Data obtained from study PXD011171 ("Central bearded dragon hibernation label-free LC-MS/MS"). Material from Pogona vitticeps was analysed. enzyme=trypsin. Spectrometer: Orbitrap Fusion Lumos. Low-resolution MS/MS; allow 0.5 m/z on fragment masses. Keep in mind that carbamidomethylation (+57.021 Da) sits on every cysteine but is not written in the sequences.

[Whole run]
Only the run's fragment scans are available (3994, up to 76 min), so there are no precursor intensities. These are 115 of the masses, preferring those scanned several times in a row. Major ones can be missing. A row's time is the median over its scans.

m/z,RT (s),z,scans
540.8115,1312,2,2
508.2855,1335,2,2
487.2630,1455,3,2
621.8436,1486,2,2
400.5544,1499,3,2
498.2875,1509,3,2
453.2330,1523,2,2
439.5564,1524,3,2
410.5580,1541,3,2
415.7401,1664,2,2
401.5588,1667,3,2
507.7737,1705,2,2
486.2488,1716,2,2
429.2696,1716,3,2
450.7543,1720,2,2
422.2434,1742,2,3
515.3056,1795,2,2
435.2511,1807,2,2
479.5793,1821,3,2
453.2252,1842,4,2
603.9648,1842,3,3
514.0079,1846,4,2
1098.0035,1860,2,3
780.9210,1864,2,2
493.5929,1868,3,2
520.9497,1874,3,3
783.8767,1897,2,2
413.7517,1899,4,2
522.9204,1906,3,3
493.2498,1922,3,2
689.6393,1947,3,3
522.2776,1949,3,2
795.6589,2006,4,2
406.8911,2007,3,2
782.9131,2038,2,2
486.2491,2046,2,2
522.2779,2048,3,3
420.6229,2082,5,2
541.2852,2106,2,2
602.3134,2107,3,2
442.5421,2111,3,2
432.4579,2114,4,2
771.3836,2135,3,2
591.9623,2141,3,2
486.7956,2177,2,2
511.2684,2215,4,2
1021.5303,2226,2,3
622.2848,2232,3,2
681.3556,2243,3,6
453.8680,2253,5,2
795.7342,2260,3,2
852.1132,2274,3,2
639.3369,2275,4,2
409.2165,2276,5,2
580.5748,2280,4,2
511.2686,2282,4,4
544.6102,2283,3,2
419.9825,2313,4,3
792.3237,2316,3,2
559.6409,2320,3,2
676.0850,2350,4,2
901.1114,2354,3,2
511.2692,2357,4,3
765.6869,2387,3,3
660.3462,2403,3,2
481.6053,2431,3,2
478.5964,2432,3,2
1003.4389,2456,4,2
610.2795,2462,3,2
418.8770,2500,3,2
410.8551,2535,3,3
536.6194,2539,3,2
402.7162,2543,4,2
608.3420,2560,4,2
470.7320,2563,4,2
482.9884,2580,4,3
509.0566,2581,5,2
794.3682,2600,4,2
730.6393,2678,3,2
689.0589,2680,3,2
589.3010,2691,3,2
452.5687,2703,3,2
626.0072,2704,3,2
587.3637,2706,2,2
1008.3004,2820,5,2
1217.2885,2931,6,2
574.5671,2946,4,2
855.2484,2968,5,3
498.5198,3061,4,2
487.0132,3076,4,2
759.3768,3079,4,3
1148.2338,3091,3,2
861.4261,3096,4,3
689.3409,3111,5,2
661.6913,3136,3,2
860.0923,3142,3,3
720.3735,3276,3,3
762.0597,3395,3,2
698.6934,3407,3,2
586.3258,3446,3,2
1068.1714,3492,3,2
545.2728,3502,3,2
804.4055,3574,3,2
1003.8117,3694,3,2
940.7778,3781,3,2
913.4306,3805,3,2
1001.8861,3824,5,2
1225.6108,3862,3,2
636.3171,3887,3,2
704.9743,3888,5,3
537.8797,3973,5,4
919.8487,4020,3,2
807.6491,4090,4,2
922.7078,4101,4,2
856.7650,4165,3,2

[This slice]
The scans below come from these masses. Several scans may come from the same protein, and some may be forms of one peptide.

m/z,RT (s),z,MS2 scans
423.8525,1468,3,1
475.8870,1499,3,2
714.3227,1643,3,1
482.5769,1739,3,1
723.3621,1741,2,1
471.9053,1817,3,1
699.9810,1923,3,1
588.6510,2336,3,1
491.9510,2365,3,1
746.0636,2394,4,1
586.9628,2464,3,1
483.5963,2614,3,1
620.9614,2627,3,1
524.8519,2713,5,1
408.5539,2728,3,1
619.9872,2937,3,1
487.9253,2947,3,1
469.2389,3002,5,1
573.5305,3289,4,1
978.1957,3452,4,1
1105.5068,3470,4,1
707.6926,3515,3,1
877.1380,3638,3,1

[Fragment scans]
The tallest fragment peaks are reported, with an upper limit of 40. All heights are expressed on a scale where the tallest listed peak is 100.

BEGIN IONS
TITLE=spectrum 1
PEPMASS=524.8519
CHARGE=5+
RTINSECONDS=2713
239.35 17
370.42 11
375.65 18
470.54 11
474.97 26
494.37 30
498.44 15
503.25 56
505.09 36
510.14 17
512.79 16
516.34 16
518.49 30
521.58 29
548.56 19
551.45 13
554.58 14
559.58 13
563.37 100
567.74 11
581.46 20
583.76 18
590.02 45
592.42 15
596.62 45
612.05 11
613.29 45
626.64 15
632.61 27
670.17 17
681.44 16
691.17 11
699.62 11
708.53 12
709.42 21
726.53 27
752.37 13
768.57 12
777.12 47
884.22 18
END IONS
Peak assignments: 581.46 [y4], 777.12 [y12^2], 518.49 [y12^3], 884.22 [y14^2 +DV], 590.02 [y14^3], 632.61 [y15^3 +K], 239.35 [b2 +TH], 370.42 [b3 +M], 498.44 [b4 +Q], 613.29 [b5 +D], 699.62 [b12^2], 709.42 [b6-NH3], 708.53 [b6-H2O or y17^3], 726.53 [b6 or y11^2], 521.58 [parent-H2O^5]
First choice: THMQDLKDVTNNVHYENYRSR
Confidence in the match: 99%
Other contenders: none
Source protein: Septin (SEPTIN7, A0ABM5GQE5)

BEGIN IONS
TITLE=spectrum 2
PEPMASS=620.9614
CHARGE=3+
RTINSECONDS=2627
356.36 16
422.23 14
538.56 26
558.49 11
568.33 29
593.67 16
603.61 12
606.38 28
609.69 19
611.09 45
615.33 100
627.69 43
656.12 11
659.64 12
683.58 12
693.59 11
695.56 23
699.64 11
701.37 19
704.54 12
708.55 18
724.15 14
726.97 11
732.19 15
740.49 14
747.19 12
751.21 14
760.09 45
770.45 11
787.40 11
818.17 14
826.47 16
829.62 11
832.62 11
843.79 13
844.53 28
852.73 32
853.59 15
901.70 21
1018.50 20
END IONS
Peak assignments: 422.23 [y6^2], 760.09 [y13^2], 852.73 [y15^2 +AD], 701.37 [b7], 1018.50 [b10 +STE], 826.47 [y6-NH3], 843.79 [b15^2 or y15-H2O^2], 615.33 [parent-H2O^3]
First choice: RADSLASSTEMSMYRR
Confidence in the match: 90%
Other contenders: none
Source protein: Leucine-rich repeat-containing protein 7 isoform X1 (LRRC7, A0A6J0TRK4)

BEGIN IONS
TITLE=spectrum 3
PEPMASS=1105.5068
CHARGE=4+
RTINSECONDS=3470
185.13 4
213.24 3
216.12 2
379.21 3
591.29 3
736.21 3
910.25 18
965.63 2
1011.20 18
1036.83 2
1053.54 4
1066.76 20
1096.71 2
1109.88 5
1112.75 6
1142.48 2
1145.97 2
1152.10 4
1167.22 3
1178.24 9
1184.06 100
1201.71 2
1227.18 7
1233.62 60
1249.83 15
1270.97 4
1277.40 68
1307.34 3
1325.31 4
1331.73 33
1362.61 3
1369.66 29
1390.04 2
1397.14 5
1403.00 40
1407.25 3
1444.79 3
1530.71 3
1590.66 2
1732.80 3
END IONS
Peak assignments: 216.12 [y3^2 +QQR], 910.25 [y14^2], 1011.20 [y16^2 +SD], 1249.83 [y20^2], 1307.34 [y21^2 +D], 1066.76 [y26^3], 1152.10 [y28^3 +QQ], 1184.06 [y29^3 +P], 1233.62 [y30^3 +F], 1277.40 [y31^3 +M], 1331.73 [y32^3 +Y], 1369.66 [y33^3 +N], 1403.00 [y34^3 +T], 213.24 [b2 +VL], 591.29 [b5 +TNY], 1167.22 [y19-H2O^2], 1362.61 [y22-H2O^2], 1178.24 [y29-H2O^3], 185.13 [a2]
First choice: VLTNYMFPQQPRSDEDFQSDSDSFNPTLWEEQRQQR
Confidence in the match: 90%
Other contenders: none
Source protein: Leucine-rich repeat-containing protein 7 isoform X1 (LRRC7, A0A6J0TRK4)

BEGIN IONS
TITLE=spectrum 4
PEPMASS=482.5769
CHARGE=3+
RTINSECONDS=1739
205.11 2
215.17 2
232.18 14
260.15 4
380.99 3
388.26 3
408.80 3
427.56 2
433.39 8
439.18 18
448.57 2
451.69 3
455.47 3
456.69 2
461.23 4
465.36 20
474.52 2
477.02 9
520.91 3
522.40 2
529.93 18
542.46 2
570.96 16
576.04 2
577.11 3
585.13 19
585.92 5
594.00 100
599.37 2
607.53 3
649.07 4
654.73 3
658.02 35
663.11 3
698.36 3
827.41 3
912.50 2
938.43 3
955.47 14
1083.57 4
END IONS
Peak assignments: 232.18 [y2 +GR], 577.11 [y5 +TED], 465.36 [y8^2 +PVR], 529.93 [y9^2 +E], 594.00 [y10^2 +Q], 658.02 [y11^2 +K], 439.18 [y11^3], 260.15 [b2 +MK], 388.26 [b3 +Q], 912.50 [y8-NH3], 520.91 [y9-H2O^2], 585.13 [y10-H2O^2 or y10-NH3^2]
First choice: MKQEPVRTEDGR
Confidence in the match: 99%
Other contenders: none
Source protein: Rho-related GTP-binding protein RhoB (RHOB, A0A6J0SU84)

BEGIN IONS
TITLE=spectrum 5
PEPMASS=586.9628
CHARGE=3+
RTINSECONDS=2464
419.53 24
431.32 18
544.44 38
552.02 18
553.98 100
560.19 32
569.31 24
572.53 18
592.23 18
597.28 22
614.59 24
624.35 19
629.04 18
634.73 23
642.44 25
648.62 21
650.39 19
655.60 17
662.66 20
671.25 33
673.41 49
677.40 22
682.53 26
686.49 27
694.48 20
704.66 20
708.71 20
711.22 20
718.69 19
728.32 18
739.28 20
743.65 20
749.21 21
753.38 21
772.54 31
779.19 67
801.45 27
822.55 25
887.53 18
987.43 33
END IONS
Peak assignments: 431.32 [y3 +QQR], 544.44 [y4 +L], 673.41 [y5 +E], 772.54 [y6 +V], 887.53 [y7 +D], 671.25 [y11^2], 779.19 [y13^2 +SQ], 801.45 [b7], 987.43 [b9 +AD]
First choice: SDSQIRNADVELQQR
Confidence in the match: 99%
Other contenders: none
Source protein: AP-2 complex subunit alpha (AP2A1, A0ABM5GS71)

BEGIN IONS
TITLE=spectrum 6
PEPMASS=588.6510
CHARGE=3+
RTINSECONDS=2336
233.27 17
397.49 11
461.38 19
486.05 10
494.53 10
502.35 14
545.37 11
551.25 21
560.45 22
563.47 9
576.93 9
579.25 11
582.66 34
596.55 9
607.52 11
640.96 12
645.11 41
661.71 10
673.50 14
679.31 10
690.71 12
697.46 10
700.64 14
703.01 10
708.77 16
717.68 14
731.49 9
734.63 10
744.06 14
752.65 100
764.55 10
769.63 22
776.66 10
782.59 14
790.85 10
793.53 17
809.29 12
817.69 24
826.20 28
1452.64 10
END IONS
Peak assignments: 461.38 [y4], 560.45 [y5 +V], 645.11 [y12^2], 708.77 [y13^2 +Q], 752.65 [y14^2 +S], 826.20 [y15^2 +F], 551.25 [y15^3], 607.52 [y11-H2O^2], 233.27 [a2], 582.66 [parent-H2O^3]
First choice: LFSQGQDVSNKVKASR
Confidence in the match: 99%
Other contenders: none
Source protein: Afadin isoform X1 (AFDN, A0A6J0UT90)

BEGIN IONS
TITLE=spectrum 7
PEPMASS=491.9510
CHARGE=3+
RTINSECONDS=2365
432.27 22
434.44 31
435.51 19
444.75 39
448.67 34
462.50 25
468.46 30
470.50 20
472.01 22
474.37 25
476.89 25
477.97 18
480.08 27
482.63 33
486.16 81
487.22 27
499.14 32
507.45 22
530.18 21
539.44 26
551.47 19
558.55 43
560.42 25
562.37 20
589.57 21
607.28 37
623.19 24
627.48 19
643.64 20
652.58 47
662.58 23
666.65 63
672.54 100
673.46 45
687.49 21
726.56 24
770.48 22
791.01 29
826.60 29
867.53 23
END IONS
Peak assignments: 432.27 [y4], 560.42 [y5 +K], 558.55 [y10^2], 623.19 [y11^2 +E], 666.65 [y12^2 +S], 444.75 [y12^3], 468.46 [y13^3 +A], 607.28 [b12^2], 486.16 [parent-H2O^3]
First choice: AASESKNLLKVASR
Confidence in the match: 99%
Other contenders: none
Source protein: C2 calcium-dependent domain-containing protein 4C (C2CD4C, A0A6J0TS48)

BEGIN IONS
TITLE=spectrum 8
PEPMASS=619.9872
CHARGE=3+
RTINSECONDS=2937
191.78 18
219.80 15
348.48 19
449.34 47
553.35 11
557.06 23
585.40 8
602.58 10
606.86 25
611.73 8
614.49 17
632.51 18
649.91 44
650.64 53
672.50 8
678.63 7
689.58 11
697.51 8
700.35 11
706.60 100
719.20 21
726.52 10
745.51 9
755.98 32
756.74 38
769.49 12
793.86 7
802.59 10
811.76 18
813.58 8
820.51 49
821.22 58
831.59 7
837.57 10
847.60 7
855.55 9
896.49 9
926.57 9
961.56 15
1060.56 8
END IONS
Peak assignments: 348.48 [y6^2], 896.49 [y9 +GGS], 557.06 [y11^2 +TD], 649.91 [y13^2 +SV], 706.60 [y14^2 +L], 755.98 [y15^2 +V], 820.51 [y16^2 +E], 847.60 [b8], 697.51 [y14-H2O^2]
First choice: SMEVLSVTDGGSPVPARR
Confidence in the match: 90%
Other contenders: none
Source protein: Serine/threonine-protein kinase BRSK1 (BRSK1, A0A6J0TJ53)

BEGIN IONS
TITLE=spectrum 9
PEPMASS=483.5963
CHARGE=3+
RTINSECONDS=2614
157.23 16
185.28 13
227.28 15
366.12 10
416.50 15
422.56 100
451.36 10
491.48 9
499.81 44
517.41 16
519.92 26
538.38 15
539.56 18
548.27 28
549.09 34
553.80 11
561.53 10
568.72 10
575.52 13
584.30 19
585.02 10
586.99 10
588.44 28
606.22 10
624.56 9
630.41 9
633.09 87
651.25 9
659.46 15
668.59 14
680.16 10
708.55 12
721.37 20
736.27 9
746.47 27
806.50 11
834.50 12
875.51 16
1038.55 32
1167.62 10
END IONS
Peak assignments: 517.41 [y4], 588.44 [y5 +A], 659.46 [y6 +A], 746.47 [y7 +S], 875.51 [y8 +E], 1038.55 [y9 +Y], 519.92 [y9^2], 1167.62 [y10 +E], 584.30 [y10^2], 633.09 [y11^2 +P], 668.59 [y12^2 +A], 185.28 [b2 +LA], 575.52 [y10-H2O^2], 157.23 [a2], 422.56 [y11^3 or b8-H2O^2]
First choice: LAPEYESAATRLK
Confidence in the match: 99%
Other contenders: none
Source protein: Protein disulfide-isomerase (PDIA3, A0A6J0TDZ9)

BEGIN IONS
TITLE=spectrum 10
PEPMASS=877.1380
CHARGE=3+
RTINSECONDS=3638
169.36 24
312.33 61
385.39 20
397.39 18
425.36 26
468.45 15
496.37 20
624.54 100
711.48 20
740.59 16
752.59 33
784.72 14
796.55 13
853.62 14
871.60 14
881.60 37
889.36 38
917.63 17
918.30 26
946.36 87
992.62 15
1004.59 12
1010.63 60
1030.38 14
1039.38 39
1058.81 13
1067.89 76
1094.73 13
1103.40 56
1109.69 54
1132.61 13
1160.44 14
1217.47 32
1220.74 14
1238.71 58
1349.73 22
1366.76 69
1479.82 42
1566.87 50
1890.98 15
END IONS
Peak assignments: 385.39 [y3 +PLR], 624.54 [y6 +PAA], 752.59 [y7 +K], 881.60 [y8 +E], 1010.63 [y9 +E], 1109.69 [y10 +V], 1238.71 [y11 +E], 1366.76 [y12 +Q], 1479.82 [y13 +L], 740.59 [y13^2], 1566.87 [y14 +S], 889.36 [y16^2 +PL], 917.63 [y17^2 +G], 1890.98 [y18 +G], 946.36 [y18^2], 1039.38 [y19^2 +W], 1067.89 [y20^2 +G], 1103.40 [y21^2 +A], 1217.47 [y23^2 +DL], 312.33 [b3 +PVD], 425.36 [b4 +L], 496.37 [b5 +A], 796.55 [b8 +GWG], 853.62 [b9 +G], 992.62 [y9-H2O], 1220.74 [y11-H2O], 1349.73 [y12-NH3], 1030.38 [y19-H2O^2], 1058.81 [y20-H2O^2], 1132.61 [b12-H2O], 397.39 [a4], 468.45 [a5], 711.48 [a7], 871.60 [parent-H2O^3]
First choice: PVDLAGWGGPLSLQEVEEKPAAPLR
Confidence in the match: 99%
Other contenders: none
Source protein: Phosphatidylethanolamine-binding protein 1 (PEBP1, A0A6J0SCF1)

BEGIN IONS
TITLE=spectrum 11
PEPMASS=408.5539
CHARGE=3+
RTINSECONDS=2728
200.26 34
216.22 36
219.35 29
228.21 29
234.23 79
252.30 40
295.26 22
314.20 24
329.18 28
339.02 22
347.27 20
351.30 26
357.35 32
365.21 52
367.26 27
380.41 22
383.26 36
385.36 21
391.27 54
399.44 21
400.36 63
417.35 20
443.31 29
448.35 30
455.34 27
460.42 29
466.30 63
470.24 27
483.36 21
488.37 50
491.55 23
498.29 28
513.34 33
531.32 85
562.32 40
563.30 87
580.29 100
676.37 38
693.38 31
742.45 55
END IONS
Peak assignments: 234.23 [y2 +SK], 365.21 [y3 +M], 466.30 [y4 +T], 580.29 [y5 +N], 693.38 [y6 +L], 200.26 [b2 +AK], 400.36 [b4 +LS], 531.32 [b5 +M], 295.26 [b3-H2O], 383.26 [b4-NH3], 347.27 [y6^2 or y3-H2O]
First choice: AKLSMLNTMSK
Confidence in the match: 99%
Other contenders: none
Source protein: Endophilin-A1 isoform X2 (SH3GL2, A0ABM5FRX4)

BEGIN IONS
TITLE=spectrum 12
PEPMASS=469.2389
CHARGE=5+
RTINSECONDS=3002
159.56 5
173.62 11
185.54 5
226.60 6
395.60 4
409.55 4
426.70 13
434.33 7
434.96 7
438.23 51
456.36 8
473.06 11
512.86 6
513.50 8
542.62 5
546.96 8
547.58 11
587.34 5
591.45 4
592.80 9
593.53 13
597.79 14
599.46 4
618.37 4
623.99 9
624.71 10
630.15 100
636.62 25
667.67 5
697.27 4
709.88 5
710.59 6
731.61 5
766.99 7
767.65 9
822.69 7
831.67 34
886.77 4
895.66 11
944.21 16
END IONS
Peak assignments: 512.86 [y8^2], 592.80 [y9^2 +C], 636.62 [y10^2 +S], 709.88 [y11^2 +F], 831.67 [y13^2 +EN], 895.66 [y14^2 +K], 944.21 [y15^2 +P], 438.23 [b5-H2O], 456.36 [b5 or y7^2], 623.99 [y15-H2O^3 or y15-NH3^3]
First choice: SAPSIPKENFSCLTRLDHNR
Confidence in the match: 99%
Other contenders: none
Source protein: Malate dehydrogenase (MDH1, A0A6J0UFW8)

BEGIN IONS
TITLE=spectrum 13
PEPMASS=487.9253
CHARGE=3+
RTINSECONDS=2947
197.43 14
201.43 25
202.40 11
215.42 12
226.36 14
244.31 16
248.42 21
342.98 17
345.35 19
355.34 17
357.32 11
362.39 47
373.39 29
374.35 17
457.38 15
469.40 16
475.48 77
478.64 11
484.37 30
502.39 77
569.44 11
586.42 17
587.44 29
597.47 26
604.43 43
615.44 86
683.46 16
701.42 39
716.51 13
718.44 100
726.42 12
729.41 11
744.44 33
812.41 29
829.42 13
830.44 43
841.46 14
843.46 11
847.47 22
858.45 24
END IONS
Peak assignments: 362.39 [y3 +NTK], 475.48 [y4 +L], 604.43 [y5 +E], 718.44 [y6 +N], 847.47 [y7 +E], 502.39 [b4], 615.44 [b5 +L], 744.44 [b6 +E], 858.45 [b7 +N], 457.38 [y4-H2O], 586.42 [y5-H2O], 355.34 [b3-H2O], 484.37 [b4-H2O], 597.47 [b5-H2O], 345.35 [a3], 587.44 [y5-NH3 or a5]
First choice: KLMELENELNTK
Confidence in the match: 99%
Other contenders: none
Source protein: Afadin isoform X1 (AFDN, A0A6J0UT90)

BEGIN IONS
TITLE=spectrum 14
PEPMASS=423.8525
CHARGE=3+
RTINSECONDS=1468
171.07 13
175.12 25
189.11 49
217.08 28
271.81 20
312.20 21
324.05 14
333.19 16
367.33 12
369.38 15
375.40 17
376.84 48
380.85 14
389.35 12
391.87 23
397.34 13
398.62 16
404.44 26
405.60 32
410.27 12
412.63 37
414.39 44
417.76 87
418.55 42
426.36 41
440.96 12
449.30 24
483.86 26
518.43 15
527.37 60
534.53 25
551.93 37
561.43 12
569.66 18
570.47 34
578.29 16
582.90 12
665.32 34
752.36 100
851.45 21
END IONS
Peak assignments: 175.12 [y1 +R], 312.20 [y2 +H], 449.30 [y3 +H], 578.29 [y4 +E], 665.32 [y5 +S], 333.19 [y5^2], 752.36 [y6 +S], 376.84 [y6^2], 851.45 [y7 +V], 426.36 [y7^2], 483.86 [y8^2 +D], 527.37 [y9^2 +S], 217.08 [b2 +SE], 582.90 [y10-H2O^2], 189.11 [a2]
First choice: SESDVSSEHHR
Confidence in the match: 99%
Other contenders: none
Source protein: Serine/threonine-protein kinase BRSK1 (BRSK1, A0A6J0TJ53)

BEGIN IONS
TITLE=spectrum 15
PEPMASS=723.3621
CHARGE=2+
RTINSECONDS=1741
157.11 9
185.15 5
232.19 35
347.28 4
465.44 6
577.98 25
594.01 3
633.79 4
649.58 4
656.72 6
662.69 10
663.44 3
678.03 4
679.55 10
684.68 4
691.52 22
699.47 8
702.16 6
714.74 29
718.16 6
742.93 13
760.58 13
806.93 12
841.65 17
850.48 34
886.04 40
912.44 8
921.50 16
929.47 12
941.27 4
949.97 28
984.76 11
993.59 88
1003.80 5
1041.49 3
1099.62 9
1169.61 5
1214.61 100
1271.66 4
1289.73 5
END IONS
Peak assignments: 347.28 [y3 +DGR], 929.47 [y8], 465.44 [y8^2], 594.01 [y10^2 +QE], 1099.62 [b9], 1214.61 [b10 +D], 1271.66 [b11 +G], 157.11 [y1-H2O], 912.44 [y8-NH3], 1041.49 [y9-NH3], 1169.61 [y10-NH3], 232.19 [y2 or a2]
First choice: MKQEPVRTEDGR
Confidence in the match: 90%
Other contenders: none
Source protein: Rho-related GTP-binding protein RhoB (RHOB, A0A6J0SU84)

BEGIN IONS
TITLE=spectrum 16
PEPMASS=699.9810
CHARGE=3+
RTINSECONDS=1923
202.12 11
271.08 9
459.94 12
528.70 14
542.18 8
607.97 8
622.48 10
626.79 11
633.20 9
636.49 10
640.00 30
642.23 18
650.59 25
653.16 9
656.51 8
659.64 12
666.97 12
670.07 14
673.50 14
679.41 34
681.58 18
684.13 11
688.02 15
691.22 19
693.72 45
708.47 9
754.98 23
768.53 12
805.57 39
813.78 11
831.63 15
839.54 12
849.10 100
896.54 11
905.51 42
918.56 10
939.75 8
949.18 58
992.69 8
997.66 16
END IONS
Peak assignments: 918.56 [y8], 640.00 [y12^2], 754.98 [y14^2 +DD], 805.57 [y15^2 +T], 849.10 [y16^2 +S], 905.51 [y17^2 +L], 949.18 [y18^2 +S], 992.69 [y19^2 +S], 202.12 [b2 +NS], 896.54 [y17-H2O^2], 271.08 [b3-H2O], 633.20 [y5 or y18^3]
First choice: NSSLSTDDSSADTSPSSQRR
Confidence in the match: 90%
Other contenders: none
Source protein: C2 calcium-dependent domain-containing protein 4C (C2CD4C, A0A6J0TS48)

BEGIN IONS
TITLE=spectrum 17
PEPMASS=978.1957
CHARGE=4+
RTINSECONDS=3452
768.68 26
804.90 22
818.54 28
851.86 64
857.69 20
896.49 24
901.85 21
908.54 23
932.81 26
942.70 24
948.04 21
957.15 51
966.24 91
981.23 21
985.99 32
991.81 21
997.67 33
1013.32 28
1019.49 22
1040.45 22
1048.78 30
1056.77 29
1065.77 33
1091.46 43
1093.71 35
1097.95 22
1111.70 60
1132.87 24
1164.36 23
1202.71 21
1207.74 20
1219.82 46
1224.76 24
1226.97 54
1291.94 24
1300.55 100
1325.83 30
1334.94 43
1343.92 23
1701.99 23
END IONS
Peak assignments: 896.49 [y8], 997.67 [y9 +T], 1111.70 [y10 +N], 1224.76 [y11 +I], 1325.83 [y12 +T], 942.70 [y17^2], 1065.77 [b9], 1202.71 [b10 +H], 901.85 [b15^2], 1164.36 [b20^2], 1343.92 [b23^2 +EET], 1093.71 [y10-H2O], 1207.74 [y11-NH3], 1219.82 [b21-H2O^2], 1334.94 [b23-H2O^2]
First choice: AYRGYPPMEHMFSFSQPSVNEETINTQFSSQGSR
Confidence in the match: 90%
Other contenders: none
Source protein: Leucine-rich repeat-containing protein 7 isoform X1 (LRRC7, A0A6J0TRK4)

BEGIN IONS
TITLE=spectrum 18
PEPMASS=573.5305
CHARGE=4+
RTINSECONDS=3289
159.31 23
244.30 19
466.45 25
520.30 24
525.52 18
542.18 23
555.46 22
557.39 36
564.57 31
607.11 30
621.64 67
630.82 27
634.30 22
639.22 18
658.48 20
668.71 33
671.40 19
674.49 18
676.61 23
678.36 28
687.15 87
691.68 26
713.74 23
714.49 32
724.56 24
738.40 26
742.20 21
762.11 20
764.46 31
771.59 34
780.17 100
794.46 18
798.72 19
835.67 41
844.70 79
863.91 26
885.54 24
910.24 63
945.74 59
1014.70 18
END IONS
Peak assignments: 658.48 [y5], 885.54 [y7 +LN], 564.57 [y9^2 +NK], 621.64 [y10^2 +N], 687.15 [y11^2 +M], 780.17 [y12^2 +W], 520.30 [y12^3], 844.70 [y13^2 +E], 910.24 [y14^2 +M], 607.11 [y14^3], 945.74 [y15^2 +A], 525.52 [b9^2], 630.82 [y15^3 or b11-H2O^2]
First choice: SANEAMEWMNNKLNLQNKR
Confidence in the match: 99%
Other contenders: none
Source protein: Heat shock 70 kDa protein 4 (HSPA4, A0A6J0UM87)

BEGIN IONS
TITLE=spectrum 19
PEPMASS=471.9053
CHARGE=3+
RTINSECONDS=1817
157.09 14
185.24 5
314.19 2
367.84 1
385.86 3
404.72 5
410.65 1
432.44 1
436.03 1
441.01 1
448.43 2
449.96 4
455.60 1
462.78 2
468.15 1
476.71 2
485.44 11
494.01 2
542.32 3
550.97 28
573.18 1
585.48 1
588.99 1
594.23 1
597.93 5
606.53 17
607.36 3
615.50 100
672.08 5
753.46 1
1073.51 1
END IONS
Peak assignments: 385.86 [y6^2], 449.96 [y7^2 +Q], 485.44 [y8^2 +A], 550.97 [y9^2 +M], 615.50 [y10^2 +E], 672.08 [y11^2 +I], 448.43 [y11^3], 185.24 [b2 +AI], 606.53 [y10-H2O^2], 157.09 [a2 or y1-H2O]
First choice: AIEMAQHSQRSR
Confidence in the match: 99%
Other contenders: none
Source protein: Serine/threonine-protein kinase BRSK1 (BRSK1, A0A6J0TJ53)

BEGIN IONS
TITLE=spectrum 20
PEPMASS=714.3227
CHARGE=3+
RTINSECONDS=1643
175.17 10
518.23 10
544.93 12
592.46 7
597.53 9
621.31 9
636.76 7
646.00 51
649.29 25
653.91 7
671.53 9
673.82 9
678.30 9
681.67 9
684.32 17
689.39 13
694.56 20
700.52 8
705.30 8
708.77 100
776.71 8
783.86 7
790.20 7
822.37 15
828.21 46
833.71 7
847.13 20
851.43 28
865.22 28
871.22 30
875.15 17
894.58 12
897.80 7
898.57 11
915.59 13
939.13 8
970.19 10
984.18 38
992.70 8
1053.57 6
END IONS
Peak assignments: 175.17 [y1 +R], 851.43 [y7], 1053.57 [y9 +SD], 544.93 [b9^2], 646.00 [b11^2 +SD], 847.13 [b15^2], 915.59 [b16^2 +H], 984.18 [b17^2 +H], 518.23 [y9-H2O^2], 636.76 [b11-H2O^2]
First choice: SCQPSRRSESDVSSEHHR
Confidence in the match: 90%
Other contenders: none
Source protein: Serine/threonine-protein kinase BRSK1 (BRSK1, A0A6J0TJ53)

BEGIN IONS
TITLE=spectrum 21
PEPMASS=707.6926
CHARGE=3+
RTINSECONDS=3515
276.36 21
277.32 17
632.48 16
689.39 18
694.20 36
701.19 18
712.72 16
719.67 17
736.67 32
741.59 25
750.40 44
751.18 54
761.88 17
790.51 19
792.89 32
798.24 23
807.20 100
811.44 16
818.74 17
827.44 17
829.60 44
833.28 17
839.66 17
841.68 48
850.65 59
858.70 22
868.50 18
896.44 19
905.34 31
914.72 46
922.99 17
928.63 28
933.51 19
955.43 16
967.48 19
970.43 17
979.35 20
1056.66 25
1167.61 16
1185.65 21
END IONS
Peak assignments: 632.48 [b6], 694.20 [b12^2], 750.40 [b13^2 +L], 807.20 [b14^2 +L], 850.65 [b15^2 +S], 914.72 [b16^2 +Q], 741.59 [b13-H2O^2], 841.68 [b15-H2O^2], 829.60 [y14-H2O^2 or b8-H2O], 967.48 [y16^2 or b9-NH3]
First choice: TSKESVSKHLCELLSQQF
Confidence in the match: 90%
Other contenders: none
Source protein: AP-2 complex subunit alpha (AP2A1, A0ABM5GS71)

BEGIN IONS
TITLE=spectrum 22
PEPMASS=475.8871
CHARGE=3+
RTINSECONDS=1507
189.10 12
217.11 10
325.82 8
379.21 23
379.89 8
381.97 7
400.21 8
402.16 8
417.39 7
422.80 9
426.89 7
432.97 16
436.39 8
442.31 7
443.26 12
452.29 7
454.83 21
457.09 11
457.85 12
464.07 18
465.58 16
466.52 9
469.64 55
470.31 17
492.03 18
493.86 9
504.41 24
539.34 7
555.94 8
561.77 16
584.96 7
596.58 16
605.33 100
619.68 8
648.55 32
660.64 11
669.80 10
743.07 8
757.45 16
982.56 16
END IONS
Relative to scan 14, this peptide measures about 156.10 Da heavier. Shared peaks include that scan's b2. Shifted by that mass, divided by the ion's charge: scan 14's y6^2 to 454.83 (y7^2 here), y7^2 to 504.41 (y8^2 here), y8^2 to 561.77 (y9^2 here).
Peak assignments: 454.83 [y7^2], 504.41 [y8^2 +V], 561.77 [y9^2 +D], 669.80 [y11^2 +ES], 217.11 [b2 +SE], 539.34 [b10-H2O^2], 189.10 [a2], 605.33 [y4 or y10^2]
First choice: SESDVSSEHHRR
Confidence in the match: 99%
Other contenders: none
Source protein: Serine/threonine-protein kinase BRSK1 (BRSK1, A0A6J0TJ53)

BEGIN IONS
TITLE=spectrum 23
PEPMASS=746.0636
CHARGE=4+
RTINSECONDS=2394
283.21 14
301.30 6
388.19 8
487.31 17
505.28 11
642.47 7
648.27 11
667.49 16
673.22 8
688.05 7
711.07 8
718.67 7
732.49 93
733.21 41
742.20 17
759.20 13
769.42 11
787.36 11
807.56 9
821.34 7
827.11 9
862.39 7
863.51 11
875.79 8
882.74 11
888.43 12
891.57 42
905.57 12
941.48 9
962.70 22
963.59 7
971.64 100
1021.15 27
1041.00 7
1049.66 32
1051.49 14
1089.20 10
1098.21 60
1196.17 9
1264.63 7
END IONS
Peak assignments: 888.43 [y6], 1051.49 [y7 +Y], 1264.63 [y9 +NV], 891.57 [y14^2], 971.64 [y15^2 +C], 648.27 [y15^3], 1021.15 [y16^2 +V], 1049.66 [y17^2 +G], 1098.21 [y18^2 +P], 732.49 [y18^3], 505.28 [b5], 673.22 [b7 +PA], 787.36 [b8 +N], 941.48 [b10 +PG], 1089.20 [y18-H2O^2], 388.19 [b4-H2O], 487.31 [b5-H2O], 769.42 [b8-H2O]
First choice: CSASVPANPGVCGNCGENVYQCHKCR
Confidence in the match: 90%
Other contenders: none
Source protein: E3 ubiquitin-protein ligase UBR4 isoform X1 (UBR4, A0ABM5EK92)

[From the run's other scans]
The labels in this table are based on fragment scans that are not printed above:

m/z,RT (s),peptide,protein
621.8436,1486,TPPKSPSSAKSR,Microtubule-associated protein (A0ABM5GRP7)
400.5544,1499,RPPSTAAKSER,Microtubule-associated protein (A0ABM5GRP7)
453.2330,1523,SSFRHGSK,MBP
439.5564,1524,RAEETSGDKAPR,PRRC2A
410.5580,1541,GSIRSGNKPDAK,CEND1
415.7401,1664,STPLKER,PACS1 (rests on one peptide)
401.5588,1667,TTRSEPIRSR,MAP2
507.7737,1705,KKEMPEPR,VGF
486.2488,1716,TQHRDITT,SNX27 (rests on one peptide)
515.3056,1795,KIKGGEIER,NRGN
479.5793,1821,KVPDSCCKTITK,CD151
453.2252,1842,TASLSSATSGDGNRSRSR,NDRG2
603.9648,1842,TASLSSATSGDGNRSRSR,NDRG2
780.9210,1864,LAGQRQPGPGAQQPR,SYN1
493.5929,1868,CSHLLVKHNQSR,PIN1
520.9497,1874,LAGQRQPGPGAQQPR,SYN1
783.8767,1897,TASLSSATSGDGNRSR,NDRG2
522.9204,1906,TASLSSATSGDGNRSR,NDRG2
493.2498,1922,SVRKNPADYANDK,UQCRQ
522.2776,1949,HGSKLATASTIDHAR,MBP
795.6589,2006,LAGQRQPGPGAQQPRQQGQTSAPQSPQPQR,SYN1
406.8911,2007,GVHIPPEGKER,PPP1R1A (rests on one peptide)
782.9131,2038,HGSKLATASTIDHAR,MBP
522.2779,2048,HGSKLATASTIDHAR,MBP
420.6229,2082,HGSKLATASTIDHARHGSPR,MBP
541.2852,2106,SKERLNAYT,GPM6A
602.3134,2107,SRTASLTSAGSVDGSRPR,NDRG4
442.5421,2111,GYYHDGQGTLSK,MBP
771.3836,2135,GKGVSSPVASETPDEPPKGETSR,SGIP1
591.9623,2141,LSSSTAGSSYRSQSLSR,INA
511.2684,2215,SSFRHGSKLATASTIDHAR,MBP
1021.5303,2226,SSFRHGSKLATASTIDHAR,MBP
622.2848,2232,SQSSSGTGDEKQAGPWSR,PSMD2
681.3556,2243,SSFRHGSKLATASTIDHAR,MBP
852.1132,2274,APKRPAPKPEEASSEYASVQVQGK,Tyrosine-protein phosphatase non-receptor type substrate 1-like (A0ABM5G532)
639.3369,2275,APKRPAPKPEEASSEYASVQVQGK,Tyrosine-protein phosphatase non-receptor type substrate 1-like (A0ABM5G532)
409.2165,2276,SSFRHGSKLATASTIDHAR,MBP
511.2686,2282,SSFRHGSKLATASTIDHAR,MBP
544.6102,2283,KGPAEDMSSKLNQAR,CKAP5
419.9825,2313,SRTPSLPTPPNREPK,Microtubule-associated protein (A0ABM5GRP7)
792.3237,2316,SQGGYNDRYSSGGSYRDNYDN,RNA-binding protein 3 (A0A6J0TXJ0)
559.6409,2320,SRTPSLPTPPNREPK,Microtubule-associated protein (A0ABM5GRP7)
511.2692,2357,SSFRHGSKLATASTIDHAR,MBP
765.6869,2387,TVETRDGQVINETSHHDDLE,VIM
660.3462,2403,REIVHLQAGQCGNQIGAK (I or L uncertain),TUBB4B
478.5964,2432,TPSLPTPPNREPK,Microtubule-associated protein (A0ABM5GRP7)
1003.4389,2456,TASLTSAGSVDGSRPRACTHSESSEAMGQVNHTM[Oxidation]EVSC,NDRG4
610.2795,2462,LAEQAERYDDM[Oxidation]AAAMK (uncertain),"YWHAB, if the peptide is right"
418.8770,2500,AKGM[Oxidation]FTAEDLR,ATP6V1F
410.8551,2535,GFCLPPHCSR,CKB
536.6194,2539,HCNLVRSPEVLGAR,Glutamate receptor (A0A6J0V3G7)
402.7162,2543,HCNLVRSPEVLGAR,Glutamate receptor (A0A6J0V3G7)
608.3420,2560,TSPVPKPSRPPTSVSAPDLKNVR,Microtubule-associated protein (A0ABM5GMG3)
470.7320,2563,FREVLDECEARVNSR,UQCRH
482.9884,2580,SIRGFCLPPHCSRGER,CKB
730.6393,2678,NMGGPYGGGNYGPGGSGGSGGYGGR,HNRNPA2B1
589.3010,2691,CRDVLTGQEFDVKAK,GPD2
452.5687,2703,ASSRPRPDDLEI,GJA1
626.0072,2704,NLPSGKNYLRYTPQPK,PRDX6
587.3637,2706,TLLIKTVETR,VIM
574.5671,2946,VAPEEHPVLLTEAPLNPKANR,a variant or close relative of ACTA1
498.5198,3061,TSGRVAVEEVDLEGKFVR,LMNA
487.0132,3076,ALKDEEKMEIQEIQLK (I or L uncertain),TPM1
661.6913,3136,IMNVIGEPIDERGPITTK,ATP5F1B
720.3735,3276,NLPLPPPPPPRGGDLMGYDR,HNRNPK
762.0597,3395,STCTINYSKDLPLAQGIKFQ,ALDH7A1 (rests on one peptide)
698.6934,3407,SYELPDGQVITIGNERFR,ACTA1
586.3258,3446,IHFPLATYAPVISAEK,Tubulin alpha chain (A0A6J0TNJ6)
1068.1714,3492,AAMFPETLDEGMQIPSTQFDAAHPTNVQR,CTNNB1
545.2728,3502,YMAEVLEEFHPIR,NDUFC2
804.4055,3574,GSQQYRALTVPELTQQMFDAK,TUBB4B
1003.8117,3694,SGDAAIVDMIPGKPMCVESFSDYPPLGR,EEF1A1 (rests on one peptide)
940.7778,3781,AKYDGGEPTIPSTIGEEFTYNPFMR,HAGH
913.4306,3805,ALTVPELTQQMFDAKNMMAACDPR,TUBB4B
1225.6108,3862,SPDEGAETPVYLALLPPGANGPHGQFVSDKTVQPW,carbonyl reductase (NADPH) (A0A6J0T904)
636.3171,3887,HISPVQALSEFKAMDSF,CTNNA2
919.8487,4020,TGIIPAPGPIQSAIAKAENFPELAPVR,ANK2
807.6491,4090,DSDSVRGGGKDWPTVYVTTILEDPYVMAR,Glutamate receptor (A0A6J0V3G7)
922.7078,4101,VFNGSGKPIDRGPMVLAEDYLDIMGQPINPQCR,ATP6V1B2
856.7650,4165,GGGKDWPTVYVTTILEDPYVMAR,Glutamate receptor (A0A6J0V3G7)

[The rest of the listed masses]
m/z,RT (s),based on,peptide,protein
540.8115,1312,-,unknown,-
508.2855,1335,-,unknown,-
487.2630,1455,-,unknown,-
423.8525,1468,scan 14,SESDVSSEHHR,BRSK1
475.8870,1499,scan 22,SESDVSSEHHRR,BRSK1
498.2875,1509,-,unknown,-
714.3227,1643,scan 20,SCQPSRRSESDVSSEHHR,BRSK1
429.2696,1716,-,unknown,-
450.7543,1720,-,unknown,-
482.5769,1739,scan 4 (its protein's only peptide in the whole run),MKQEPVRTEDGR,RHOB (rests on one peptide)
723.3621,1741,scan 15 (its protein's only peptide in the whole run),MKQEPVRTEDGR,RHOB (rests on one peptide)
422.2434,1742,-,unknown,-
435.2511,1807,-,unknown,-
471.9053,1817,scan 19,AIEMAQHSQRSR,BRSK1
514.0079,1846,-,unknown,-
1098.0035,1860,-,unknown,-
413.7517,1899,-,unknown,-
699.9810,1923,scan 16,NSSLSTDDSSADTSPSSQRR,C2CD4C
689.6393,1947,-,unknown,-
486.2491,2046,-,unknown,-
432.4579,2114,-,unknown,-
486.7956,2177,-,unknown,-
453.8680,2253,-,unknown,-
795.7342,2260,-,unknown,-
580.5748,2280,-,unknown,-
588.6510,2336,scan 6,LFSQGQDVSNKVKASR,AFDN
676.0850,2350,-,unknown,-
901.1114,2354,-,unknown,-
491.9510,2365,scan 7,AASESKNLLKVASR,C2CD4C
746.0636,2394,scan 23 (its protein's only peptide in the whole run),CSASVPANPGVCGNCGENVYQCHKCR,UBR4 (rests on one peptide)
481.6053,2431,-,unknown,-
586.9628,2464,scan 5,SDSQIRNADVELQQR,AP2A1
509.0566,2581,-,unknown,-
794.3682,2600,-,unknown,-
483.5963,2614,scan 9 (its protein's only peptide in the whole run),LAPEYESAATRLK,PDIA3 (rests on one peptide)
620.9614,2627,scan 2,RADSLASSTEMSMYRR,LRRC7
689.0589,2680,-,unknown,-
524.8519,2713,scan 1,THMQDLKDVTNNVHYENYRSR,SEPTIN7
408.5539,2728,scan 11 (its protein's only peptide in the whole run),AKLSMLNTMSK,SH3GL2 (rests on one peptide)
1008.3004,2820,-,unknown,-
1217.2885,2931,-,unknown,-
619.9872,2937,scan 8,SMEVLSVTDGGSPVPARR,BRSK1
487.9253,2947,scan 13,KLMELENELNTK,AFDN
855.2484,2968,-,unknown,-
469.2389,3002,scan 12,SAPSIPKENFSCLTRLDHNR,MDH1
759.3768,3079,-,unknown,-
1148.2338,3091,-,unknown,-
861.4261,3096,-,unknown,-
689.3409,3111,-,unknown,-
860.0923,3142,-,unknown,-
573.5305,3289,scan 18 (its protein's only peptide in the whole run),SANEAMEWMNNKLNLQNKR,HSPA4 (rests on one peptide)
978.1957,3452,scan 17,AYRGYPPMEHMFSFSQPSVNEETINTQFSSQGSR,LRRC7
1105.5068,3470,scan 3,VLTNYMFPQQPRSDEDFQSDSDSFNPTLWEEQRQQR,LRRC7
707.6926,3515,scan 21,TSKESVSKHLCELLSQQF,AP2A1
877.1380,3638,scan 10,PVDLAGWGGPLSLQEVEEKPAAPLR,PEBP1
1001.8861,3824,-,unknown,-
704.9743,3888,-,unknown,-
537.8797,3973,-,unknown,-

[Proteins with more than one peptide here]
- Scans 2, 3 and 17: 3 peptides of Leucine-rich repeat-containing protein 7 isoform X1 (LRRC7, A0A6J0TRK4). These scans cover residues 421-456, 1009-1042 and 1048-1063 of its 1473 residues.
- Scans 5 and 21: 2 peptides of AP-2 complex subunit alpha (AP2A1, A0ABM5GS71). These scans cover residues 565-579 and 995-1012 of its 1012 residues.
- Scans 6 and 13: 2 peptides of Afadin isoform X1 (AFDN, A0A6J0UT90). These scans cover residues 1897-1924 of its 1924 residues.
- Scans 7 and 16: 2 peptides of C2 calcium-dependent domain-containing protein 4C (C2CD4C, A0A6J0TS48). These scans cover residues 92-105 and 264-283 of its 438 residues.
- Scans 8, 14, 19, 20 and 22: 5 peptides of Serine/threonine-protein kinase BRSK1 (BRSK1, A0A6J0TJ53). These scans cover residues 391-420 and 672-690 of its 716 residues.